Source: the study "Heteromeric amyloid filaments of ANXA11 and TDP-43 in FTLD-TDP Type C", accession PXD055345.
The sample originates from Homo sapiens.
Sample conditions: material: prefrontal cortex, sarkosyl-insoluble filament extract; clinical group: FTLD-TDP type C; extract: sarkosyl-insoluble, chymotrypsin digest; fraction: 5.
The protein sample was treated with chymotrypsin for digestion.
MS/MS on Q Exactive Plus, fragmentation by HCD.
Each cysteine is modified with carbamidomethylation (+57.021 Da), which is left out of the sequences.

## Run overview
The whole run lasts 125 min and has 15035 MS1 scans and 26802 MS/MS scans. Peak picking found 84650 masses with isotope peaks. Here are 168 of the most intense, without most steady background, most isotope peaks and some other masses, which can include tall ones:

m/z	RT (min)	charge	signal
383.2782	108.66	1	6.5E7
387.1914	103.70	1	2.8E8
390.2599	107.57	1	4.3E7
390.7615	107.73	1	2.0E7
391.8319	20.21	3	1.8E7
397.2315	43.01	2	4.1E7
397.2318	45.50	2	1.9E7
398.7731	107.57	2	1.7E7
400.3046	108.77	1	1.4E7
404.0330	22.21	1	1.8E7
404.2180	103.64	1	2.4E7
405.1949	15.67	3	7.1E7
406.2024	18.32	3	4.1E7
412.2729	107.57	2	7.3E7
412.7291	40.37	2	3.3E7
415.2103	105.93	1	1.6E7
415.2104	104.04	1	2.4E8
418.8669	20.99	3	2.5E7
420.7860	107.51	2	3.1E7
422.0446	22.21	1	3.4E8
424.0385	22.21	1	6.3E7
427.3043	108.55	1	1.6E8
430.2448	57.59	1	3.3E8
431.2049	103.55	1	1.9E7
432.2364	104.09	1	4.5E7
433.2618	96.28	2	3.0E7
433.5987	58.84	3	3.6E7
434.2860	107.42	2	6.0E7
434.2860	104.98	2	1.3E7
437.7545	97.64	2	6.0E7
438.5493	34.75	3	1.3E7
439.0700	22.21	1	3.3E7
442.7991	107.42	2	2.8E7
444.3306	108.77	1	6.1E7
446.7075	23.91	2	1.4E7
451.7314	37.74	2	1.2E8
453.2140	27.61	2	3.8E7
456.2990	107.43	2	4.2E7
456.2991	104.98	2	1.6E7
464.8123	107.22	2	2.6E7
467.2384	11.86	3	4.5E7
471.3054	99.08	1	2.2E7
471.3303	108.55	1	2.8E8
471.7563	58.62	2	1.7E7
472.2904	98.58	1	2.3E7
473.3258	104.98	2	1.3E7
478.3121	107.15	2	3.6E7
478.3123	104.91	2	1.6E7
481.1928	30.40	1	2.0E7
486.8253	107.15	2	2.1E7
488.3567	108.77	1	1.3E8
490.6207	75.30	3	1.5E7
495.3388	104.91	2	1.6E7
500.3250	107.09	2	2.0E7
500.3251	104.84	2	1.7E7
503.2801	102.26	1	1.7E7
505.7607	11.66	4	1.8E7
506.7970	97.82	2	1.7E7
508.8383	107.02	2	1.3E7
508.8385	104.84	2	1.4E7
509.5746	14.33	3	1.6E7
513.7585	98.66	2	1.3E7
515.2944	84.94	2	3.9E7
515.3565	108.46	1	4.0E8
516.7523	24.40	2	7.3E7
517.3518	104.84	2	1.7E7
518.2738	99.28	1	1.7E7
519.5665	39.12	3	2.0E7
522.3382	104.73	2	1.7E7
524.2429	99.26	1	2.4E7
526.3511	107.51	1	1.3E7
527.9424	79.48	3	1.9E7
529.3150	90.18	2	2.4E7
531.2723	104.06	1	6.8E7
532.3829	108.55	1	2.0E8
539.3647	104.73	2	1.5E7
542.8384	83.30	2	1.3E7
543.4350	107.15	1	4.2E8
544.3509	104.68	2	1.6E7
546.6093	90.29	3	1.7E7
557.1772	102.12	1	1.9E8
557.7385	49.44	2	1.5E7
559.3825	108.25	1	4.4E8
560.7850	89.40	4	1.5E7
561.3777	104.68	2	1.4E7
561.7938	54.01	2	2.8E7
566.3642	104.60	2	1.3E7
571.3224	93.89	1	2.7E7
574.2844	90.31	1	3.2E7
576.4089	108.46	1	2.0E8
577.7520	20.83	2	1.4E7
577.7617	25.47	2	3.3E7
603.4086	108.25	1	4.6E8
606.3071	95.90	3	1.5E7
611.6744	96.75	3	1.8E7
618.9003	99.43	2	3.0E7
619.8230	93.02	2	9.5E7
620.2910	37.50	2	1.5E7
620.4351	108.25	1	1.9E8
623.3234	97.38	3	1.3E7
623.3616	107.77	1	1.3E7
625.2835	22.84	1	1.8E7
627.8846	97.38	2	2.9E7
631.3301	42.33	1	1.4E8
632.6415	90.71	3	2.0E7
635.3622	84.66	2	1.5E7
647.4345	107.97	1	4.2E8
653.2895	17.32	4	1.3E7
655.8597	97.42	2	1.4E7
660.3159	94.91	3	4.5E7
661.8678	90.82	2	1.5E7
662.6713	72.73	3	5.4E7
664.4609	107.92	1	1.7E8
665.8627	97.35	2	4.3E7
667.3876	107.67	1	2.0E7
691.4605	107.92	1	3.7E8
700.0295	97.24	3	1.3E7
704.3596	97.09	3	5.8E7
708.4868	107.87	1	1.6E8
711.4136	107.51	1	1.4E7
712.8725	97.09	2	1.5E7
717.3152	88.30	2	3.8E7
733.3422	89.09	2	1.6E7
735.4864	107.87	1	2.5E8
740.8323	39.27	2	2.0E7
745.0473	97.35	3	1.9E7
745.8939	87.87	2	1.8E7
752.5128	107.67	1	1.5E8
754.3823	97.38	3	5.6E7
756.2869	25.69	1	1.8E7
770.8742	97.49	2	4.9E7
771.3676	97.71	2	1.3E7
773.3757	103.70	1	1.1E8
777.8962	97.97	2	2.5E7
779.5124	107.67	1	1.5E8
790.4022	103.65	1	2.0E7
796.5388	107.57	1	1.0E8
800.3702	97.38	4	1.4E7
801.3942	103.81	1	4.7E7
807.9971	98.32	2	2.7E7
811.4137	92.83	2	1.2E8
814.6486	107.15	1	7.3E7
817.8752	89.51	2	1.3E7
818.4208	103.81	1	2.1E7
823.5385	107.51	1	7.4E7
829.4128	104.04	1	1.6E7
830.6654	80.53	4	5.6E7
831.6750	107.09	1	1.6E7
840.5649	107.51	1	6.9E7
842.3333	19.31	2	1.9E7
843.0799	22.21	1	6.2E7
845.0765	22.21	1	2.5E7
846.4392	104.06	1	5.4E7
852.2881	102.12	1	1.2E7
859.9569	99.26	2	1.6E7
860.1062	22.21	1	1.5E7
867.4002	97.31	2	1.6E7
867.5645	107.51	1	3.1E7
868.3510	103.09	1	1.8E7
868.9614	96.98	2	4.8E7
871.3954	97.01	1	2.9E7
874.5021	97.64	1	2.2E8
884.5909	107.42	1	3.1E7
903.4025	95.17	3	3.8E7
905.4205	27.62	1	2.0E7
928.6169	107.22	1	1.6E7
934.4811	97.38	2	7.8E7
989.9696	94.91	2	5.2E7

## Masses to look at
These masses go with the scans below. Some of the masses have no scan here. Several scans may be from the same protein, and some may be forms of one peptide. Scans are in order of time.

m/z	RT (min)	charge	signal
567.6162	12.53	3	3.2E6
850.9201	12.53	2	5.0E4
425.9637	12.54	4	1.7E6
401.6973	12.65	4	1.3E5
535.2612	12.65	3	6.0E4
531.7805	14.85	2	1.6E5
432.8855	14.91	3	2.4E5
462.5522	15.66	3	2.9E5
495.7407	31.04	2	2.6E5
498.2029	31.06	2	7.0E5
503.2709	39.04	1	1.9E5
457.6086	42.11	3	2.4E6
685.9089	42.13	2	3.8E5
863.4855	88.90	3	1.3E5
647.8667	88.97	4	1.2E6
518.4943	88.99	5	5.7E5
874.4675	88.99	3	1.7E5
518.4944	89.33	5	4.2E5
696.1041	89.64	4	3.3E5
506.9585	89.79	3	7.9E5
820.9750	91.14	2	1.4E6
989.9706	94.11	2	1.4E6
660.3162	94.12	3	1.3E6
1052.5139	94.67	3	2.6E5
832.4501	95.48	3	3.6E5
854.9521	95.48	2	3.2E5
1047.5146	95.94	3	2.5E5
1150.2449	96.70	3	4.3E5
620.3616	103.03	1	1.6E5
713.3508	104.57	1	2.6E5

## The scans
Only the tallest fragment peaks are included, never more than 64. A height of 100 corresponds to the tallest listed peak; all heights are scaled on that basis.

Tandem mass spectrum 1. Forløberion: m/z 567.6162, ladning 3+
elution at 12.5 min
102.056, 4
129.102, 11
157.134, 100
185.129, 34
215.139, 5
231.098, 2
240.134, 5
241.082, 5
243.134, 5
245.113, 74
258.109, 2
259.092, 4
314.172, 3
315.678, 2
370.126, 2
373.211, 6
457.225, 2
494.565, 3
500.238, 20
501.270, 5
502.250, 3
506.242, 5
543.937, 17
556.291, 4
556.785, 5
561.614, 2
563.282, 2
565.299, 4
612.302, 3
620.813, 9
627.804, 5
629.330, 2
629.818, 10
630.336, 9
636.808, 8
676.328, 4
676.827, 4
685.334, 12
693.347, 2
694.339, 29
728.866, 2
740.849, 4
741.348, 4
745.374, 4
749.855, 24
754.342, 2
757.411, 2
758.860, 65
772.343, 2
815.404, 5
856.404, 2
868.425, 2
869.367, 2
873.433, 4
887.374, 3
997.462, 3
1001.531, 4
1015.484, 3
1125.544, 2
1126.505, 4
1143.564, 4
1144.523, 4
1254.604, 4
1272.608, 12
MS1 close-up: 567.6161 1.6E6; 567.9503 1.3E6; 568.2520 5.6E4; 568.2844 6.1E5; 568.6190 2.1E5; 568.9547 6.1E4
Likeliest peptide: ALEEEQKQDKEKPE, probability 99%
Fragment annotation: [(102.056, "imm E"), (157.134, "a2"), (185.129, "b2"), (215.139, "int(LE-CO)"), (231.098, "int(EE-CO)"), (241.082, "int(EE-H2O)"), (243.134, "int(LE)"), (245.113, "y2"), (258.109, "int(EQ)"), (259.092, "int(EE)"), (314.172, "b3"), (315.678, "y5++"), (373.211, "y3"), (501.270, "y8++"), (502.250, "y4"), (506.242, "y12+++"), (543.937, "y13+++"), (556.291, "y9-H2O++"), (556.785, "y9-NH3++"), (561.614, "prec-H2O+++"), (565.299, "y9++"), (620.813, "y10-H2O++"), (629.818, "y10++"), (685.334, "y11-H2O++"), (694.339, "y11++"), (728.866, "b12++"), (745.374, "y6"), (749.855, "y12-H2O++"), (758.860, "y12++"), (815.404, "y13++"), (856.404, "y7-NH3"), (873.433, "y7"), (1001.531, "y8")]

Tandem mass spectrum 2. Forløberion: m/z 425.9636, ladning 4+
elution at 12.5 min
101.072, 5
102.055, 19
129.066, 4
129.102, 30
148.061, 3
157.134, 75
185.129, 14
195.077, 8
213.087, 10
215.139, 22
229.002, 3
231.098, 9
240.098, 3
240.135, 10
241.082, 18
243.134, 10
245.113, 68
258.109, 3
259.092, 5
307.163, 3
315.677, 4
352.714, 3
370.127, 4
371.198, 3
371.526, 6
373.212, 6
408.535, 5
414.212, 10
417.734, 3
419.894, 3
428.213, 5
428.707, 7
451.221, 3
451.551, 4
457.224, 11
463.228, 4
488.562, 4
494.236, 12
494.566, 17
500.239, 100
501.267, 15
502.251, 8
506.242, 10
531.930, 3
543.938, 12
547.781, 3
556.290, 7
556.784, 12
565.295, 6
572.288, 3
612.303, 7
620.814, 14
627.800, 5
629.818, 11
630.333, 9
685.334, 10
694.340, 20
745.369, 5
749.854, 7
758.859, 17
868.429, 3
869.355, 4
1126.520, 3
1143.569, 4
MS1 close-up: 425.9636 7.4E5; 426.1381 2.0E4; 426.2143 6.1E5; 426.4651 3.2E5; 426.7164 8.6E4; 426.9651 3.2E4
Same neutral mass as scan 1, at another charge and at about the same time. Shared peaks include that scan's y6, y8++, y9++, y10++, y11++, y12++, y12+++ and y13+++.
Likeliest peptide: ALEEEQKQDKEKPE, probability 99%
Fragment annotation: [(101.072, "imm Q"), (102.055, "imm E"), (148.061, "y1"), (157.134, "a2"), (185.129, "b2"), (215.139, "int(LE-CO)"), (231.098, "int(EE-CO)"), (240.098, "int(EQ-H2O)"), (241.082, "int(EE-H2O)"), (243.134, "int(LE)"), (245.113, "y2"), (258.109, "int(EQ)"), (259.092, "int(EE)"), (307.163, "y5-NH3++"), (315.677, "y5++"), (373.212, "y3"), (428.213, "y7-H2O++"), (428.707, "y7-NH3++"), (463.228, "y11+++"), (501.267, "y8++"), (502.251, "y4"), (506.242, "y12+++"), (543.938, "y13+++"), (556.290, "y9-H2O++"), (556.784, "y9-NH3++"), (565.295, "y9++"), (620.814, "y10-H2O++"), (629.818, "y10++"), (685.334, "y11-H2O++"), (694.340, "y11++"), (745.369, "y6"), (749.854, "y12-H2O++"), (758.859, "y12++")]

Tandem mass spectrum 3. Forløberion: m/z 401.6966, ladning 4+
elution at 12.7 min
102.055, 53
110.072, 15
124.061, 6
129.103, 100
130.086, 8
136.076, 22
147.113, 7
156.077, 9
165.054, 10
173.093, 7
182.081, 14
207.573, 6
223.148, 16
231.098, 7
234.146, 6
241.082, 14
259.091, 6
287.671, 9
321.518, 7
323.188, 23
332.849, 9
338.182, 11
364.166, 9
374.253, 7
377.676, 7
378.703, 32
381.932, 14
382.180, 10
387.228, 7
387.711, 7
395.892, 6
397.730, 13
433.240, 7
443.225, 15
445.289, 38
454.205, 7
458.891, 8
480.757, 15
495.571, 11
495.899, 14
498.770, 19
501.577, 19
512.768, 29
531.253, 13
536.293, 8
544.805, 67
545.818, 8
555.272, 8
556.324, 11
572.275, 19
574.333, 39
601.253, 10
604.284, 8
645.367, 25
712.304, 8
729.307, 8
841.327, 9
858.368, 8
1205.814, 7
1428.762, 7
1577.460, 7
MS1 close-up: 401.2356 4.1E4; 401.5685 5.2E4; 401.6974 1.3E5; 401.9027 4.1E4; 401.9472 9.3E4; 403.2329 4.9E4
Likeliest peptide: TQRGEEEEAEARAK, probability 99%
Fragment annotation: [(102.055, "imm E"), (129.103, "y1-H2O"), (130.086, "y1-NH3"), (147.113, "y1"), (223.148, "y4++"), (287.671, "y5++"), (323.188, "y6++"), (374.253, "y3"), (378.703, "y7-H2O++"), (387.711, "y7++"), (443.225, "y8-H2O++"), (445.289, "y4"), (458.891, "y12+++"), (501.577, "y13+++"), (556.324, "y5-H2O"), (572.275, "b5"), (574.333, "y5"), (645.367, "y6")]

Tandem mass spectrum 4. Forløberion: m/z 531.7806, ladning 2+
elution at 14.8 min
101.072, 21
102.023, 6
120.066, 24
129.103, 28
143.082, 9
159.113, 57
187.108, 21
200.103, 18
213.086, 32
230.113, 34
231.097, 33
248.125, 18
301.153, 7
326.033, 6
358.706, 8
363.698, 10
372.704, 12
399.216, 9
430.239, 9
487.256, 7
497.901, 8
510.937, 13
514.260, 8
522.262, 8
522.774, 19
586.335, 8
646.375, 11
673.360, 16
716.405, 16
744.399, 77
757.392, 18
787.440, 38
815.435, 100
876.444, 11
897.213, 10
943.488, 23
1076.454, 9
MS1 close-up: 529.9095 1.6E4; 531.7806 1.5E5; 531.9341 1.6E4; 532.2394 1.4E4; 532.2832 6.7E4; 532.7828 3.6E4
Likeliest peptide: SVSRVGSAAQT, probability 99%
Fragment annotation: [(101.072, "imm Q"), (120.066, "y1"), (143.082, "int(AA)"), (159.113, "a2"), (187.108, "b2"), (200.103, "int(AQ)"), (230.113, "y2-H2O"), (231.097, "y2-NH3"), (248.125, "y2"), (301.153, "y3-H2O"), (363.698, "b8-H2O++"), (372.704, "b8++"), (399.216, "b9-H2O++"), (430.239, "b4"), (522.774, "prec-H2O++"), (586.335, "b6"), (673.360, "b7"), (716.405, "a8"), (744.399, "b8"), (787.440, "a9"), (815.435, "b9"), (876.444, "y9"), (943.488, "b10")]

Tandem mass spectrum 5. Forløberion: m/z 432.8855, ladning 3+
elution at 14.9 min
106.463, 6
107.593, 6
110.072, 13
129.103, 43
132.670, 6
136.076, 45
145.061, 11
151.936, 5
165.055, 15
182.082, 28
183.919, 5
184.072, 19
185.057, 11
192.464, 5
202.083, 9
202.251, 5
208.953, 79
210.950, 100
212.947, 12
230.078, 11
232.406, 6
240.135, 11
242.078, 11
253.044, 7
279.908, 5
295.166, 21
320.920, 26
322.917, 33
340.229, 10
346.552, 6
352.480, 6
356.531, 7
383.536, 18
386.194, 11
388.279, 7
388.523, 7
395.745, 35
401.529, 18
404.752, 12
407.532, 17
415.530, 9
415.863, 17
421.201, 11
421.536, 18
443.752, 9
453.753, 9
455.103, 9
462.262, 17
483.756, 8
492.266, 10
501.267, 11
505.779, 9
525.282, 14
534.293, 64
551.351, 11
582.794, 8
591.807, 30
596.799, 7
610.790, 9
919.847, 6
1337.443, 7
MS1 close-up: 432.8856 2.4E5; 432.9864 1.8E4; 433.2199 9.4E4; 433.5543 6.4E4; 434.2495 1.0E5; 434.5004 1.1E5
Likeliest peptide: NDGSDEKKKLY, probability 99%
Fragment annotation: [(136.076, "imm Y"), (182.082, "y1"), (202.083, "a2"), (230.078, "b2"), (295.166, "y2"), (340.229, "y5++"), (356.531, "y9+++"), (395.745, "y6-H2O++"), (404.752, "y6++"), (453.753, "y7-NH3++"), (462.262, "y7++"), (501.267, "int(DEKK)"), (505.779, "y8++"), (525.282, "y9-H2O++"), (534.293, "y9++"), (551.351, "y4"), (582.794, "y10-H2O++"), (591.807, "y10++")]

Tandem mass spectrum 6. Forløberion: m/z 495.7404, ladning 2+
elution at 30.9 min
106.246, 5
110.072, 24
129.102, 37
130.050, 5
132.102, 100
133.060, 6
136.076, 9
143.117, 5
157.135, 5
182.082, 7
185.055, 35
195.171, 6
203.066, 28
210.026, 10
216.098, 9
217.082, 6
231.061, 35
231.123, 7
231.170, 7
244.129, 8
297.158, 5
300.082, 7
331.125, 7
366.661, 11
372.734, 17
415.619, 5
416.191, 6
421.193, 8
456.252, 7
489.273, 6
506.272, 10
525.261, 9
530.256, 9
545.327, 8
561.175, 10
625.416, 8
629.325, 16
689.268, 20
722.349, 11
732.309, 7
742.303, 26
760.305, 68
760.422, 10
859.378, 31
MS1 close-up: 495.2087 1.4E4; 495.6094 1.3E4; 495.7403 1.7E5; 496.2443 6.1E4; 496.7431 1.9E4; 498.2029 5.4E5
Likeliest peptide: DDSQDKAVL, probability 99%
Fragment annotation: [(132.102, "y1"), (203.066, "a2"), (216.098, "int(SQ)"), (231.061, "b2"), (231.170, "y2"), (244.129, "int(DK)"), (300.082, "b3-H2O"), (331.125, "int(DSQ)"), (421.193, "b8-H2O++"), (545.327, "y5"), (561.175, "b5"), (689.268, "b6"), (732.309, "a7"), (742.303, "b7-H2O"), (760.305, "b7"), (760.422, "y7"), (859.378, "b8")]

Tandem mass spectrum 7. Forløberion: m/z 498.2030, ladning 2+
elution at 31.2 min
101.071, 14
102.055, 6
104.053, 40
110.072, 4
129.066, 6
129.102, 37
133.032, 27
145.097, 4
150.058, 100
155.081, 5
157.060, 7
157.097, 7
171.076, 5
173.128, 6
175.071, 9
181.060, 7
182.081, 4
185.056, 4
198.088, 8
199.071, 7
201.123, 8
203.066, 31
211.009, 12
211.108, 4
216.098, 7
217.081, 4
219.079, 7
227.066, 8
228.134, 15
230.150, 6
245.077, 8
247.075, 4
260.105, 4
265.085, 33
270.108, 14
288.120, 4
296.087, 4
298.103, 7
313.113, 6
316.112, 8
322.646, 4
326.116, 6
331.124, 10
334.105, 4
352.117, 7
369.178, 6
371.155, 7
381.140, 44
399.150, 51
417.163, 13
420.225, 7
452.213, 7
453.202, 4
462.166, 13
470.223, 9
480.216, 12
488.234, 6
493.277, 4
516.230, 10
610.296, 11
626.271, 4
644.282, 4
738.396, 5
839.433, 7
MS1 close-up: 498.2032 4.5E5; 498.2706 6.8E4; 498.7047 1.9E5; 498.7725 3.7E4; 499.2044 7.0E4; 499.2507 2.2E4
Likeliest peptide: EDATVQSDM, probability 99%
Fragment annotation: [(101.071, "imm Q"), (102.055, "a1"), (104.053, "imm M"), (150.058, "y1"), (173.128, "int(TV-CO)"), (175.071, "int(SD-CO)"), (185.056, "int(SD-H2O)"), (198.088, "int(QS-H2O)"), (201.123, "int(TV)"), (203.066, "int(SD)"), (216.098, "int(QS)"), (217.081, "a2"), (227.066, "b2-H2O"), (228.134, "int(VQ)"), (245.077, "b2"), (247.075, "y2-H2O"), (265.085, "y2"), (288.120, "a3"), (298.103, "b3-H2O"), (313.113, "int(QSD-H2O)"), (316.112, "b3"), (331.124, "int(QSD)"), (334.105, "y3-H2O"), (352.117, "y3"), (399.150, "b4-H2O"), (417.163, "b4"), (462.166, "y4-H2O"), (488.234, "a5"), (516.230, "b5"), (626.271, "b6-H2O"), (644.282, "b6")]

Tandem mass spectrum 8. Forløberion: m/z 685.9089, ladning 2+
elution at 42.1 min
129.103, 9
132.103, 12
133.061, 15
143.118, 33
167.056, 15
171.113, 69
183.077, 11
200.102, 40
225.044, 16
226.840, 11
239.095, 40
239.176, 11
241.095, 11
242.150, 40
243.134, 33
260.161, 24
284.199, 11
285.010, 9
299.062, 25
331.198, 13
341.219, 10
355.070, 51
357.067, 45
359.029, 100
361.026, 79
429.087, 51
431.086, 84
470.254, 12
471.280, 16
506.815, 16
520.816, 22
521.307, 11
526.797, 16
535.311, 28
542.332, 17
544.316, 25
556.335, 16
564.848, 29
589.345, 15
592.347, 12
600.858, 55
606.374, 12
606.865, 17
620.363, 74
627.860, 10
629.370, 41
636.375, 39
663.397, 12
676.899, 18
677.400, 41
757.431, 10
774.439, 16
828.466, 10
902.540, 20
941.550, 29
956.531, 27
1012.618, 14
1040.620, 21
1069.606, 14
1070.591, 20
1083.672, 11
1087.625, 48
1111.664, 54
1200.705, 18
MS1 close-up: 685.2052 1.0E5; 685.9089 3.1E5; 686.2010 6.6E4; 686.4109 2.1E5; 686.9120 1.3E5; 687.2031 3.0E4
Likeliest peptide: VAIGQKRSTVAQL, probability 99%
Fragment annotation: [(132.103, "y1"), (143.118, "a2"), (171.113, "b2"), (200.102, "int(AQ)"), (242.150, "y2-H2O"), (243.134, "y2-NH3"), (260.161, "y2"), (284.199, "b3"), (331.198, "y3"), (341.219, "b4"), (471.280, "b9++"), (520.816, "b10++"), (535.311, "y10-H2O++"), (544.316, "y10++"), (556.335, "b11++"), (592.347, "y11-NH3++"), (600.858, "y11++"), (620.363, "b12++"), (627.860, "y12-NH3++"), (636.375, "y12++"), (676.899, "prec-H2O++"), (677.400, "prec-NH3++"), (757.431, "y7-NH3"), (774.439, "y7"), (902.540, "y8"), (941.550, "b9"), (1040.620, "b10"), (1069.606, "y10-H2O"), (1070.591, "y10-NH3"), (1083.672, "a11"), (1087.625, "y10"), (1111.664, "b11"), (1200.705, "y11")]

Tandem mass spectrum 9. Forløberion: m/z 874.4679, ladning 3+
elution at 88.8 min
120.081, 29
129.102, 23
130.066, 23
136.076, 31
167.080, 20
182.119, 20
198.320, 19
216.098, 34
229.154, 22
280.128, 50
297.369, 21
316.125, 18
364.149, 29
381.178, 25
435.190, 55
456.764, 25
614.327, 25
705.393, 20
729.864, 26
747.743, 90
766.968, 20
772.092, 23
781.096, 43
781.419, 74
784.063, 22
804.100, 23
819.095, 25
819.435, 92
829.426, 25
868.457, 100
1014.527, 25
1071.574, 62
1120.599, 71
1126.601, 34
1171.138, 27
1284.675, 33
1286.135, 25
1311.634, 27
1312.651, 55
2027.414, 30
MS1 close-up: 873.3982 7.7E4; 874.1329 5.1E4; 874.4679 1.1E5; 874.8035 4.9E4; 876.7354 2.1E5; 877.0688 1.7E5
Likeliest peptide: GTIRADGKISEQSDAKLKEIVTNF picked at isotope +1, probability 90%
Fragment annotation: [(120.081, "imm F"), (280.128, "y2"), (364.149, "y3-NH3"), (381.178, "y3"), (456.764, "b9++"), (614.327, "b6"), (729.864, "b14++"), (781.419, "b8-H2O"), (829.426, "b16++"), (868.457, "prec-NH3+++"), (1014.527, "b19++"), (1120.599, "b21++"), (1171.138, "b22++")]

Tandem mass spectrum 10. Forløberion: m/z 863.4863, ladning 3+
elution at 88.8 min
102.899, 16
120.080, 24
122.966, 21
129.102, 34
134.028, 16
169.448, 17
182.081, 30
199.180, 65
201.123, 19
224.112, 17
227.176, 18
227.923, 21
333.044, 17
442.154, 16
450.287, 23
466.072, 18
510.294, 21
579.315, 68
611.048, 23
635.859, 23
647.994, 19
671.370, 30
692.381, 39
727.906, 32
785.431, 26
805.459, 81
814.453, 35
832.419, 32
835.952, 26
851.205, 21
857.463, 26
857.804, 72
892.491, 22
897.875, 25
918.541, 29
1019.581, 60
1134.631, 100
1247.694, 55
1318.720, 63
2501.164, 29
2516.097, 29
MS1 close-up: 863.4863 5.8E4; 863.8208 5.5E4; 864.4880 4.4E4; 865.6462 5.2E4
Likeliest peptide: IIGDRQTGKTSIAIDTIINQKRF, probability 90%
Fragment annotation: [(120.080, "imm F"), (199.180, "a2"), (201.123, "int(SI)"), (227.176, "b2"), (450.287, "y3"), (510.294, "y8++"), (579.315, "b11++"), (635.859, "b12++"), (671.370, "b13++"), (692.381, "y5"), (727.906, "b14++"), (785.431, "b15++"), (805.459, "y6"), (835.952, "b16++"), (857.463, "prec-H2O+++"), (857.804, "prec-NH3+++"), (892.491, "b17++"), (918.541, "y7"), (1019.581, "y8"), (1134.631, "y9"), (1247.694, "y10"), (1318.720, "y11")]

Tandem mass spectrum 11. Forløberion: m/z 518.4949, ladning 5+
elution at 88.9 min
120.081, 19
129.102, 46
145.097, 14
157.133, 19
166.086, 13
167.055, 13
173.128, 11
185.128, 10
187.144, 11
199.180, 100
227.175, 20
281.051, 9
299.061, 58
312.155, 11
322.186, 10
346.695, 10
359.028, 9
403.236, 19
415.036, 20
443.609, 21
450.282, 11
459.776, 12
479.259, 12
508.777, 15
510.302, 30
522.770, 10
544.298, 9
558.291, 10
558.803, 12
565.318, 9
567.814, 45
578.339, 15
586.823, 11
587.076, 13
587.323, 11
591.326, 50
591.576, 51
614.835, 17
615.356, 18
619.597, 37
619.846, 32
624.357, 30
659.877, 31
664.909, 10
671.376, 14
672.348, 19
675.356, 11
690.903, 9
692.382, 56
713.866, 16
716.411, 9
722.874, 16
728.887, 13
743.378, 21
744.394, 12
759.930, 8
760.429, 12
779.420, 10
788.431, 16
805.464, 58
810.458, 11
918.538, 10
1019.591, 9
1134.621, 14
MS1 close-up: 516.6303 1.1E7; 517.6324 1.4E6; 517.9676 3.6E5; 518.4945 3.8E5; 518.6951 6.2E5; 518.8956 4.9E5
The same neutral mass as scan 10, in a different charge state and at about the same time. Shared peaks include scan 10's b2, b13++, y3, y5, y6, y8, y8++ and y9.
Likeliest peptide: IIGDRQTGKTSIAIDTIINQKRF, probability 99%
Fragment annotation: [(120.081, "imm F"), (157.133, "int(IA-CO)"), (166.086, "y1"), (185.128, "int(IA)"), (199.180, "a2"), (227.175, "b2"), (322.186, "y2"), (346.695, "y5++"), (403.236, "y6++"), (450.282, "y3"), (459.776, "y7++"), (510.302, "y8++"), (567.814, "y9++"), (578.339, "y4"), (615.356, "y10-H2O++"), (624.357, "y10++"), (659.877, "y11++"), (671.376, "b13++"), (675.356, "y5-NH3"), (692.382, "y5"), (716.411, "y12++"), (759.930, "y13++"), (760.429, "y13++ isotope"), (788.431, "y6-NH3"), (805.464, "y6"), (810.458, "y14++"), (1019.591, "y8"), (1134.621, "y9")]

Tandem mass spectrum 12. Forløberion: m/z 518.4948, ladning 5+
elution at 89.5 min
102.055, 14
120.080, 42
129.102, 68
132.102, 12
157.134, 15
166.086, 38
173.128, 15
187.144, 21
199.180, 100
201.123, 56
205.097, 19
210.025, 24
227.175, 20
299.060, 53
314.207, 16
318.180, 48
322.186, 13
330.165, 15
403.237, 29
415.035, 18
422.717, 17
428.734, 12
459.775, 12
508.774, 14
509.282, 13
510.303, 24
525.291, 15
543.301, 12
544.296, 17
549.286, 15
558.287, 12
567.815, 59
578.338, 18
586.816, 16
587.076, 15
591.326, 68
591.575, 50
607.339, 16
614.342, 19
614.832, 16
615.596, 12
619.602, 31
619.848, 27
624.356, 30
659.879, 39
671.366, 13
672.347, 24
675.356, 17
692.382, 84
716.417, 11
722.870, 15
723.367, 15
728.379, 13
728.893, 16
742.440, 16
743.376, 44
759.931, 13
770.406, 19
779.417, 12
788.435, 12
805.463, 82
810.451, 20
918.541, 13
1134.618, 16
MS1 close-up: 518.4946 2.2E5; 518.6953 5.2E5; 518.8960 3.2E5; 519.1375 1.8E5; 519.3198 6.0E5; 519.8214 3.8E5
Same precursor as scan 11. Shared peaks include scan 11's y8++, y9, y9++, y10++, y11++, y12++, y13++ and y14++.
Likeliest peptide: IIGDRQTGKTSIAIDTIINQKRF, probability 99%
Fragment annotation: [(120.080, "imm F"), (166.086, "y1"), (173.128, "int(SI-CO)"), (199.180, "a2"), (201.123, "int(SI)"), (227.175, "b2"), (322.186, "y2"), (330.165, "int(IDT)"), (403.237, "y6++"), (459.775, "y7++"), (510.303, "y8++"), (567.815, "y9++"), (578.338, "y4"), (624.356, "y10++"), (659.879, "y11++"), (675.356, "y5-NH3"), (692.382, "y5"), (716.417, "y12++"), (759.931, "y13++"), (788.435, "y6-NH3"), (805.463, "y6"), (810.451, "y14++"), (918.541, "y7"), (1134.618, "y9")]

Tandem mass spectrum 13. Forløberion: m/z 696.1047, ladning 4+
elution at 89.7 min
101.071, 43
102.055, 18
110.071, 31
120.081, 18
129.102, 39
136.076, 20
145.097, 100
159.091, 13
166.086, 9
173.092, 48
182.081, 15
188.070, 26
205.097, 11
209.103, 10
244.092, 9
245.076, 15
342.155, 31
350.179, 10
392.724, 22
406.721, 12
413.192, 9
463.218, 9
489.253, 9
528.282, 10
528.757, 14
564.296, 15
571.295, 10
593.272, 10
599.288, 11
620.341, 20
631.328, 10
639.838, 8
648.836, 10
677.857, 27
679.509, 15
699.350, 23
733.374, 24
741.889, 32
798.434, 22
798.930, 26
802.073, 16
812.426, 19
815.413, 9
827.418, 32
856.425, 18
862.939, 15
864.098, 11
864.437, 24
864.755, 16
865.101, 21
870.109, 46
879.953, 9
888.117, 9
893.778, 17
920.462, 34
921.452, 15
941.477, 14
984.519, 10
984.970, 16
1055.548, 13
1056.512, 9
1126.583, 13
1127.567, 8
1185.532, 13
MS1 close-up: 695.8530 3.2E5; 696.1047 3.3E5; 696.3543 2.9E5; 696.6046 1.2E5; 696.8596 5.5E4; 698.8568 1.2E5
Likeliest peptide: TAQNRQLEDELQDLAAKKESVAHW picked at isotope +1, probability 99%
Fragment annotation: [(101.071, "imm Q"), (102.055, "imm E"), (110.071, "imm H"), (145.097, "a2"), (159.091, "imm W"), (173.092, "b2"), (205.097, "y1"), (209.103, "int(AH)"), (244.092, "int(QD)"), (245.076, "int(ED)"), (342.155, "y2"), (350.179, "b6++"), (406.721, "b7++"), (413.192, "y3"), (528.282, "y9++"), (528.757, "b9++"), (571.295, "b5"), (593.272, "b10++"), (599.288, "y5"), (620.341, "y11++"), (677.857, "y12++"), (699.350, "b6"), (733.374, "y13-NH3++"), (741.889, "y13++"), (798.434, "y14++"), (798.930, "y14++ isotope"), (812.426, "b7"), (827.418, "y21+++"), (856.425, "y7"), (862.939, "y15++"), (870.109, "y22+++"), (893.778, "y23+++"), (920.462, "y16++"), (941.477, "b8"), (984.519, "y8"), (984.970, "y17++"), (1055.548, "y9"), (1056.512, "b9"), (1126.583, "y10"), (1185.532, "b10")]

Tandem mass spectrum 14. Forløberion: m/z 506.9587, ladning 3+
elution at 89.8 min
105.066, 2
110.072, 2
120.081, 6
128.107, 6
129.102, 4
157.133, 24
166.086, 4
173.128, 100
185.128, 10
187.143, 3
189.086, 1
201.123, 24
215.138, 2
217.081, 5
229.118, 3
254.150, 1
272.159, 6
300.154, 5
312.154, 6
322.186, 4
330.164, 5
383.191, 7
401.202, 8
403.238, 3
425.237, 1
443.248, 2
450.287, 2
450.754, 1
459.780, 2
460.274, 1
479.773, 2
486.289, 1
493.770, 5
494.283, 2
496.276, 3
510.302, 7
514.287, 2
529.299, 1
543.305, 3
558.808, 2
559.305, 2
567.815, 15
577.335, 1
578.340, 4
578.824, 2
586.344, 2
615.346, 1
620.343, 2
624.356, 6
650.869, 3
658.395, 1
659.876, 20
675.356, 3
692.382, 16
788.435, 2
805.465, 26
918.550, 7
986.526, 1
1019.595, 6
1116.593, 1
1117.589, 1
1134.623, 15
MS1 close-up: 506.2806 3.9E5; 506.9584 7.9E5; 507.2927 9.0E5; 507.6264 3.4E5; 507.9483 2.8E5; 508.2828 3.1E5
Compared with scan 10, this peptide measures about 1069.58 Da lighter. Shared peaks include scan 10's y5, y6, y7, y8, y8++ and y9.
Likeliest peptide: SIAIDTIINQKRF, probability 99%
Fragment annotation: [(120.081, "imm F"), (157.133, "int(IA-CO)"), (166.086, "y1"), (173.128, "a2"), (185.128, "int(IA)"), (187.143, "int(TI-CO)"), (189.086, "int(DT-CO)"), (201.123, "b2"), (215.138, "int(TI)"), (217.081, "int(DT)"), (229.118, "int(ID)"), (254.150, "b3-H2O"), (272.159, "b3"), (300.154, "int(AID)"), (312.154, "int(IDT-H2O)"), (322.186, "y2"), (330.164, "int(IDT)"), (401.202, "int(AIDT)"), (403.238, "y6++"), (443.248, "int(IDTI)"), (459.780, "y7++"), (510.302, "y8++"), (558.808, "y9-H2O++"), (559.305, "y9-NH3++"), (567.815, "y9++"), (578.340, "y4"), (615.346, "y10-H2O++"), (624.356, "y10++"), (650.869, "y11-H2O++"), (659.876, "y11++"), (675.356, "y5-NH3"), (692.382, "y5"), (788.435, "y6-NH3"), (805.465, "y6"), (918.550, "y7"), (1019.595, "y8"), (1117.589, "y9-NH3"), (1134.623, "y9")]

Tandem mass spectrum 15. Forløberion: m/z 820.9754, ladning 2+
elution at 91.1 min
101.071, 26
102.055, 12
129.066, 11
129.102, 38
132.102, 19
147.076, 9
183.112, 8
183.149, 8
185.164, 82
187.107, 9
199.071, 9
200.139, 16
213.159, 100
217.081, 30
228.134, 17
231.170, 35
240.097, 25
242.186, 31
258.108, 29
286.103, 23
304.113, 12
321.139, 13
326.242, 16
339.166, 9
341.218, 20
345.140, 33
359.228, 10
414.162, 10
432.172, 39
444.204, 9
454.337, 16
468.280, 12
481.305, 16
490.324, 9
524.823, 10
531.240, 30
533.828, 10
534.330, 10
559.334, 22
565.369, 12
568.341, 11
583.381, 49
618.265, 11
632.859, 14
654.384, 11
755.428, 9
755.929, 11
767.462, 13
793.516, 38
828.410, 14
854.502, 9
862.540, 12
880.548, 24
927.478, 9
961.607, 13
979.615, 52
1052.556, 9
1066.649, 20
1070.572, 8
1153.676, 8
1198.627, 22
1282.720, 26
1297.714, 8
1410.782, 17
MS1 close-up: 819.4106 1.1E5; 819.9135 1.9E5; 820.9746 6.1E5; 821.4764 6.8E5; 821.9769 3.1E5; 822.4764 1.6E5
Likeliest peptide: IVLKEPISVSSEQVL, probability 99%
Fragment annotation: [(101.071, "imm Q"), (102.055, "imm E"), (132.102, "y1"), (185.164, "a2"), (187.107, "int(SV)"), (199.071, "int(SE-H2O)"), (200.139, "int(QV-CO)"), (213.159, "b2"), (217.081, "int(SE)"), (228.134, "int(QV)"), (231.170, "y2"), (240.097, "int(EQ-H2O)"), (242.186, "int(LK)"), (258.108, "int(EQ)"), (286.103, "int(SSE-H2O)"), (304.113, "int(SSE)"), (326.242, "b3"), (341.218, "y3-H2O"), (345.140, "int(SEQ)"), (359.228, "y3"), (432.172, "int(SSEQ)"), (444.204, "int(SEQV)"), (454.337, "b4"), (468.280, "int(LKEP)"), (481.305, "b9-H2O++"), (524.823, "b10-H2O++"), (533.828, "b10++"), (534.330, "b10++ isotope"), (565.369, "b5-H2O"), (568.341, "b11-H2O++"), (583.381, "b5"), (632.859, "b12-H2O++"), (755.428, "b14++"), (755.929, "b14++ isotope"), (793.516, "b7"), (862.540, "b8-H2O"), (880.548, "b8"), (961.607, "b9-H2O"), (979.615, "b9"), (1066.649, "b10"), (1153.676, "b11"), (1282.720, "b12"), (1410.782, "b13")]

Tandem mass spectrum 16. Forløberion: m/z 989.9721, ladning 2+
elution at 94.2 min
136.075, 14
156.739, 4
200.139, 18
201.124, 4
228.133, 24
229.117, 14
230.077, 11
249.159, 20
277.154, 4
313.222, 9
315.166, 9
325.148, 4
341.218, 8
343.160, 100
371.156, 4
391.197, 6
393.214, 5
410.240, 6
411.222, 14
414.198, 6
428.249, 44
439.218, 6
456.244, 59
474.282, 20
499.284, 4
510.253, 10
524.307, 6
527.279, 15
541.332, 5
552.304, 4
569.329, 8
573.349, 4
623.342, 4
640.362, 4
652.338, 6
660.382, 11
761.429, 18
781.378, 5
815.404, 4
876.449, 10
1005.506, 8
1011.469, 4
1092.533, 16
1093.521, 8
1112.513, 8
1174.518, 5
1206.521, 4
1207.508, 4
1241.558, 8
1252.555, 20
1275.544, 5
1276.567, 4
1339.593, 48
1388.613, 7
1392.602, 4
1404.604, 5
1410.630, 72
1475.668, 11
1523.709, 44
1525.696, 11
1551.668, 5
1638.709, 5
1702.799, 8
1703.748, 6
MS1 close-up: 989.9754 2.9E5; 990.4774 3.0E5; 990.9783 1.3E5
Likeliest peptide: IDNIIASCSEDTSVRIW, probability 90%
Fragment annotation: [(200.139, "int(NI-CO)"), (201.124, "a2"), (228.133, "int(NI)"), (229.117, "b2"), (230.077, "int(DN)"), (315.166, "a3"), (325.148, "b3-H2O"), (341.218, "int(NII)"), (343.160, "b3"), (428.249, "a4"), (439.218, "b4-NH3"), (456.244, "b4"), (474.282, "y3"), (541.332, "a5"), (552.304, "b5-NH3"), (569.329, "b5"), (573.349, "y4"), (623.342, "b6-NH3"), (640.362, "b6"), (660.382, "y5"), (761.429, "y6"), (876.449, "y7"), (1005.506, "y8"), (1092.533, "y9"), (1252.555, "y10"), (1339.593, "y11"), (1392.602, "y12-H2O"), (1410.630, "y12"), (1523.709, "y13")]

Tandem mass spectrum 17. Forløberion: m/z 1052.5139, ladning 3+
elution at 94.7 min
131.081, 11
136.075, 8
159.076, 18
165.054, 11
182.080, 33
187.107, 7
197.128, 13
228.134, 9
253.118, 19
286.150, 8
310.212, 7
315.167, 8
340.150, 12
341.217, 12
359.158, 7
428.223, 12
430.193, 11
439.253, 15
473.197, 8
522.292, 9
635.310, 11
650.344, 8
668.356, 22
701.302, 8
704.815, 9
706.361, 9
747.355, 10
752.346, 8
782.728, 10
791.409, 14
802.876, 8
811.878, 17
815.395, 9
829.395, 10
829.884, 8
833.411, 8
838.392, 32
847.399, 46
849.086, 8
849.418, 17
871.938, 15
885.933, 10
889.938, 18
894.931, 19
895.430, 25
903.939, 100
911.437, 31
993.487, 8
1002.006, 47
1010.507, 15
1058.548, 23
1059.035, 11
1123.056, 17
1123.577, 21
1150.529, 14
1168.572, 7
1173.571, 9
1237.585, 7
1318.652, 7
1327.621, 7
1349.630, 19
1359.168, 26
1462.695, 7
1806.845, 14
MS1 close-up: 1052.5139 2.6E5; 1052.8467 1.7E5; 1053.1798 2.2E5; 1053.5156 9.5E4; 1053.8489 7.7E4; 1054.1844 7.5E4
Likeliest peptide: ERAAKM[+15.9949]NDAFGGGSLTALPVIETQAGDVSAY, probability 99%
Fragment annotation: [(131.081, "int(SA-CO)"), (136.075, "imm Y"), (159.076, "int(SA)"), (182.080, "y1"), (187.107, "int(VS)"), (197.128, "int(PV)"), (253.118, "y2"), (286.150, "b2"), (310.212, "int(LPV)"), (315.167, "int(GGSL)"), (340.150, "y3"), (359.158, "int(ETQ)"), (428.223, "b4"), (430.193, "int(ETQA)"), (439.253, "int(PVIE)"), (668.356, "int(PVIETQ)"), (704.815, "b14++"), (752.346, "b15-H2O++"), (802.876, "b16-H2O++"), (811.878, "b16++"), (838.392, "b17-H2O++"), (847.399, "b17++"), (894.931, "b18-H2O++"), (895.430, "b18-NH3++"), (903.939, "b18++"), (993.487, "b20-NH3++"), (1002.006, "b20++"), (1058.548, "b21++"), (1123.056, "b22++"), (1150.529, "b10"), (1173.571, "b23++"), (1359.168, "b27++")]

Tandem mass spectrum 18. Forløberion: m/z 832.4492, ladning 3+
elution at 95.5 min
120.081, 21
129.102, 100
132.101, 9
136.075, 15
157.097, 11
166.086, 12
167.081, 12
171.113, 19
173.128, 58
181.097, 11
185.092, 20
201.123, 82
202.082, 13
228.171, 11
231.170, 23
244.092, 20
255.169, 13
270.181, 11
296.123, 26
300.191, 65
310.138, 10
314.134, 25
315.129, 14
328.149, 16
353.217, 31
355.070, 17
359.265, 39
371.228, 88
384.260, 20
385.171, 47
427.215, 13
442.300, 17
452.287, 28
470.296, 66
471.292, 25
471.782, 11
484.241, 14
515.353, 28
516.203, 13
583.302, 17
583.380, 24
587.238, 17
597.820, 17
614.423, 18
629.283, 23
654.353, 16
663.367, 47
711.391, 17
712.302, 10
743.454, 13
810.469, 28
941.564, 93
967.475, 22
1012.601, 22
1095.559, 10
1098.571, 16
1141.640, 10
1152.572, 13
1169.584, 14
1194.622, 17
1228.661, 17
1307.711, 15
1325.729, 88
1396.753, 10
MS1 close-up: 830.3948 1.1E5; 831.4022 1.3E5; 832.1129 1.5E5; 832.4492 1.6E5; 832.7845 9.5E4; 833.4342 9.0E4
Likeliest peptide: SLVAVINSAQDAPSEAPTEVGVKVL picked at isotope +1, probability 95%
Fragment annotation: [(129.102, "int(VG-CO)"), (132.101, "y1"), (157.097, "int(VG)"), (167.081, "int(PS-H2O)"), (171.113, "int(VA)"), (173.128, "a2"), (185.092, "int(PS)"), (201.123, "b2"), (202.082, "int(NS)"), (228.171, "int(VK)"), (231.170, "y2"), (244.092, "int(QD)"), (270.181, "int(VAV)"), (296.123, "int(PSE-H2O)"), (300.191, "b3"), (310.138, "int(PTE-H2O)"), (314.134, "int(PSE)"), (315.129, "int(AQD)"), (328.149, "int(PTE)"), (353.217, "b4-H2O"), (359.265, "y3"), (371.228, "b4"), (384.260, "int(VGVK)"), (385.171, "int(APSE)"), (427.215, "int(PTEV)"), (442.300, "a5"), (452.287, "b5-H2O"), (470.296, "b5"), (484.241, "int(PTEVG)"), (515.353, "y5"), (583.380, "b6"), (614.423, "y6"), (663.367, "y13++"), (941.564, "y9"), (1012.601, "y10"), (1098.571, "b11"), (1141.640, "y11"), (1307.711, "y13-H2O"), (1325.729, "y13"), (1396.753, "y14")]

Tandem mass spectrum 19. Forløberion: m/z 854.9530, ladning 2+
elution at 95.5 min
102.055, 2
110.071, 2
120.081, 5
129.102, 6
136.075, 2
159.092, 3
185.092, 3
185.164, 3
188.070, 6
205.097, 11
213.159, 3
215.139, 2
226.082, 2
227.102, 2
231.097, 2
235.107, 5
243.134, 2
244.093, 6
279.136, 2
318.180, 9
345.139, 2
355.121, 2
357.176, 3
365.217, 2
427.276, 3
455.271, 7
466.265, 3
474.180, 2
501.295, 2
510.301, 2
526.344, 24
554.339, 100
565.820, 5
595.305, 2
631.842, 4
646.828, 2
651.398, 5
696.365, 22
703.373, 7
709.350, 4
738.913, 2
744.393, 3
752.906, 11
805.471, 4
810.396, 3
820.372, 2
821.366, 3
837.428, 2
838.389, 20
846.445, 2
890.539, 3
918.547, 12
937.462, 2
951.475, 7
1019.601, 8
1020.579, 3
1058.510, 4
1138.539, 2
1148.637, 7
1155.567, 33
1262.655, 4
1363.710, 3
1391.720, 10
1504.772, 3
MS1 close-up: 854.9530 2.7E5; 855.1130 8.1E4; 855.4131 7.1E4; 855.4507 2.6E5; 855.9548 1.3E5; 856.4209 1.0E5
Likeliest peptide: RQGIVPPGLTENELW, probability 99%
Fragment annotation: [(102.055, "imm E"), (159.092, "imm W"), (185.164, "int(IV-CO)"), (205.097, "y1"), (213.159, "int(IV)"), (215.139, "int(LT)"), (226.082, "int(EN-H2O)"), (231.097, "int(TE)"), (243.134, "int(EL)"), (244.093, "int(EN)"), (318.180, "y2"), (345.139, "int(TEN)"), (357.176, "int(NEL)"), (365.217, "int(PPGL)"), (427.276, "a4"), (455.271, "b4"), (466.265, "int(PPGLT)"), (474.180, "int(TENE)"), (501.295, "b10-H2O++"), (510.301, "b10++"), (526.344, "a5"), (554.339, "b5"), (565.820, "b11-H2O++"), (595.305, "int(PPGLTE)"), (631.842, "b12++"), (651.398, "b6"), (696.365, "b13++"), (744.393, "b14-NH3++"), (752.906, "b14++"), (805.471, "b8"), (846.445, "prec-NH3++"), (918.547, "b9"), (1019.601, "b10"), (1058.510, "y9"), (1138.539, "y10-NH3"), (1148.637, "b11"), (1155.567, "y10"), (1391.720, "b13")]

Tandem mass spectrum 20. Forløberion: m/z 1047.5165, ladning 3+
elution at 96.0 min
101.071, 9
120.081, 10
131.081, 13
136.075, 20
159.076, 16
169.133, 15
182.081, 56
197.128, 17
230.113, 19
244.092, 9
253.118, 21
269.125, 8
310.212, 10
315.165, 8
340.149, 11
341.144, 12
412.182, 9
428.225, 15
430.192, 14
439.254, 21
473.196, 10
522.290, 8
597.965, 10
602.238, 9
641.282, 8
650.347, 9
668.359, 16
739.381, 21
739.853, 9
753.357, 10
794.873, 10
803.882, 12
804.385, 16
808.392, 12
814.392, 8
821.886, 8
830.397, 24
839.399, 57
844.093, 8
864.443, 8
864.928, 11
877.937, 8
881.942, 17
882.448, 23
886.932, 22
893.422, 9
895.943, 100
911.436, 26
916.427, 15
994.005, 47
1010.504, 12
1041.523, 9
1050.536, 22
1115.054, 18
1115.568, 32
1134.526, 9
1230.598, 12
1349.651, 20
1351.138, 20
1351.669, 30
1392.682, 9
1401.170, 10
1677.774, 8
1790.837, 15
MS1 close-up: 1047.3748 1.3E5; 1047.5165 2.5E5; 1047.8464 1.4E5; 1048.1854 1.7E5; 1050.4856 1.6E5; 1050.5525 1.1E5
Likeliest peptide: ERAAKMNDAFGGGSLTALPVIETQAGDVSAY picked at isotope +1, probability 90%
Fragment annotation: [(101.071, "imm Q"), (120.081, "imm F"), (131.081, "int(SA-CO)"), (136.075, "imm Y"), (159.076, "int(SA)"), (169.133, "int(PV-CO)"), (182.081, "y1"), (197.128, "int(PV)"), (230.113, "int(TQ)"), (244.092, "int(AGD)"), (253.118, "y2"), (269.125, "b2-NH3"), (310.212, "int(LPV)"), (315.165, "int(GGSL)"), (340.149, "y3"), (428.225, "b4"), (430.192, "int(ETQA)"), (439.254, "int(PVIE)"), (668.359, "int(PVIETQ)"), (753.357, "b15++"), (794.873, "b16-H2O++"), (803.882, "b16++"), (804.385, "b16++ isotope"), (830.397, "b17-H2O++"), (839.399, "b17++"), (886.932, "b18-H2O++"), (895.943, "b18++"), (916.427, "b8"), (994.005, "b20++"), (1050.536, "b21++"), (1115.054, "b22++"), (1134.526, "b10"), (1349.651, "y13"), (1677.774, "b17")]

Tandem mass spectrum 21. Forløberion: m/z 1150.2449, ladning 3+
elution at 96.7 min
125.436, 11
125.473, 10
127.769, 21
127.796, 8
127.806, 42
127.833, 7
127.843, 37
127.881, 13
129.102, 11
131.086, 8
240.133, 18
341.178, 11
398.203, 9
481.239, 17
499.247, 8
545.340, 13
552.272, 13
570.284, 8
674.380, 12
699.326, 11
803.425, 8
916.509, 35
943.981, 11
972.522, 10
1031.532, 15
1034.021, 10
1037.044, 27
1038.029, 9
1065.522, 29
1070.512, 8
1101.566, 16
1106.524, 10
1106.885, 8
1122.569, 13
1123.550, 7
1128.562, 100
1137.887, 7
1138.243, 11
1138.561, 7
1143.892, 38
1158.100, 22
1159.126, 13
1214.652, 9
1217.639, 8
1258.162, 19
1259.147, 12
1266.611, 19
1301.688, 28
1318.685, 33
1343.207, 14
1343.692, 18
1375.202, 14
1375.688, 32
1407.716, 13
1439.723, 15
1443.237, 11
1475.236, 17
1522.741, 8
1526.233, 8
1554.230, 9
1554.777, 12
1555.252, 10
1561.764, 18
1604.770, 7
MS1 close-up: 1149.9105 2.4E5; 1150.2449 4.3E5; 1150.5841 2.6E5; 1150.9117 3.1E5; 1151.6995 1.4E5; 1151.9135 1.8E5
Likeliest peptide: QKTGTAEMSSILEERILGADTSVDLEETGRVL, probability 90%
Fragment annotation: [(240.133, "b2-NH3"), (341.178, "b3-NH3"), (398.203, "b4-NH3"), (499.247, "b5-NH3"), (545.340, "y5"), (570.284, "b6-NH3"), (674.380, "y6"), (699.326, "b7-NH3"), (803.425, "y7"), (916.509, "y8"), (972.522, "y18++"), (1031.532, "y9"), (1037.044, "y19++"), (1101.566, "y20++"), (1158.100, "y21++"), (1214.652, "y22++"), (1217.639, "y11"), (1258.162, "y23++"), (1301.688, "y24++"), (1318.685, "y12"), (1522.741, "b29-H2O++"), (1561.764, "y15")]

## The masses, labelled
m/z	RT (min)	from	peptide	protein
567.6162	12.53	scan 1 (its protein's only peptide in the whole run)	ALEEEQKQDKEKPE	HHATL (rests on one peptide)
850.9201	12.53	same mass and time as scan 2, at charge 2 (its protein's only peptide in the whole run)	ALEEEQKQDKEKPE	HHATL (rests on one peptide)
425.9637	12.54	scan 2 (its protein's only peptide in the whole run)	ALEEEQKQDKEKPE	HHATL (rests on one peptide)
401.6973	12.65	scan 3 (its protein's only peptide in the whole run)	TQRGEEEEAEARAK	PSD (rests on one peptide)
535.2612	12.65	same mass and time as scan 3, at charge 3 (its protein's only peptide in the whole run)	TQRGEEEEAEARAK	PSD (rests on one peptide)
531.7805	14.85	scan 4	SVSRVGSAAQT	ATP5F1A
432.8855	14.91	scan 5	NDGSDEKKKLY	ATP5F1A
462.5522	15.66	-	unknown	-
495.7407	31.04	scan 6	DDSQDKAVL	CA2
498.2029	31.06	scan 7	EDATVQSDM	HSPA2
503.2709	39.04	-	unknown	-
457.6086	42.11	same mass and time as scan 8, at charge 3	VAIGQKRSTVAQL	ATP5F1A
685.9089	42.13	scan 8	VAIGQKRSTVAQL	ATP5F1A
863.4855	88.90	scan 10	IIGDRQTGKTSIAIDTIINQKRF	ATP5F1A
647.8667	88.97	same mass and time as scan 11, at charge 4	IIGDRQTGKTSIAIDTIINQKRF	ATP5F1A
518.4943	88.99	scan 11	IIGDRQTGKTSIAIDTIINQKRF	ATP5F1A
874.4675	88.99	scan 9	GTIRADGKISEQSDAKLKEIVTNF picked at isotope +1	ATP5F1A
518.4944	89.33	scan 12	IIGDRQTGKTSIAIDTIINQKRF	ATP5F1A
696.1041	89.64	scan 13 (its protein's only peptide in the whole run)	TAQNRQLEDELQDLAAKKESVAHW picked at isotope +1	CDC42BPB (rests on one peptide)
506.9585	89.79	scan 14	SIAIDTIINQKRF	ATP5F1A
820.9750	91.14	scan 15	IVLKEPISVSSEQVL	CA2
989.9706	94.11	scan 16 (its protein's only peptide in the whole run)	IDNIIASCSEDTSVRIW	CORO2B (rests on one peptide)
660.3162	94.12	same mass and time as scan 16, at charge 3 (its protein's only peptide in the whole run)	IDNIIASCSEDTSVRIW	CORO2B (rests on one peptide)
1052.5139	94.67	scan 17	ERAAKM[+15.9949]NDAFGGGSLTALPVIETQAGDVSAY	ATP5F1A
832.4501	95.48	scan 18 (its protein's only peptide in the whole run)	SLVAVINSAQDAPSEAPTEVGVKVL picked at isotope +1	CNTN1 (rests on one peptide)
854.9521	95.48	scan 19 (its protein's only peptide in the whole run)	RQGIVPPGLTENELW	SFXN1 (rests on one peptide)
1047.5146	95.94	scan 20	ERAAKMNDAFGGGSLTALPVIETQAGDVSAY picked at isotope +1	ATP5F1A
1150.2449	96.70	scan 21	QKTGTAEMSSILEERILGADTSVDLEETGRVL	ATP5F1A
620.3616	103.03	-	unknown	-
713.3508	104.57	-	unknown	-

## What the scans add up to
- Scans 4, 5, 8, 9, 10, 11, 12, 14, 17, 20 and 21: 8 peptides of ATP synthase F(1) complex subunit alpha, mitochondrial (ATP5F1A, P25705). These scans cover residues 44-75, 210-243, 247-259, 350-380, 413-423 and 524-547 of its 553 residues.
- Scans 6 and 15: 2 peptides of Carbonic anhydrase 2 (CA2, P00918). These scans cover residues 71-79 and 209-223 of its 260 residues.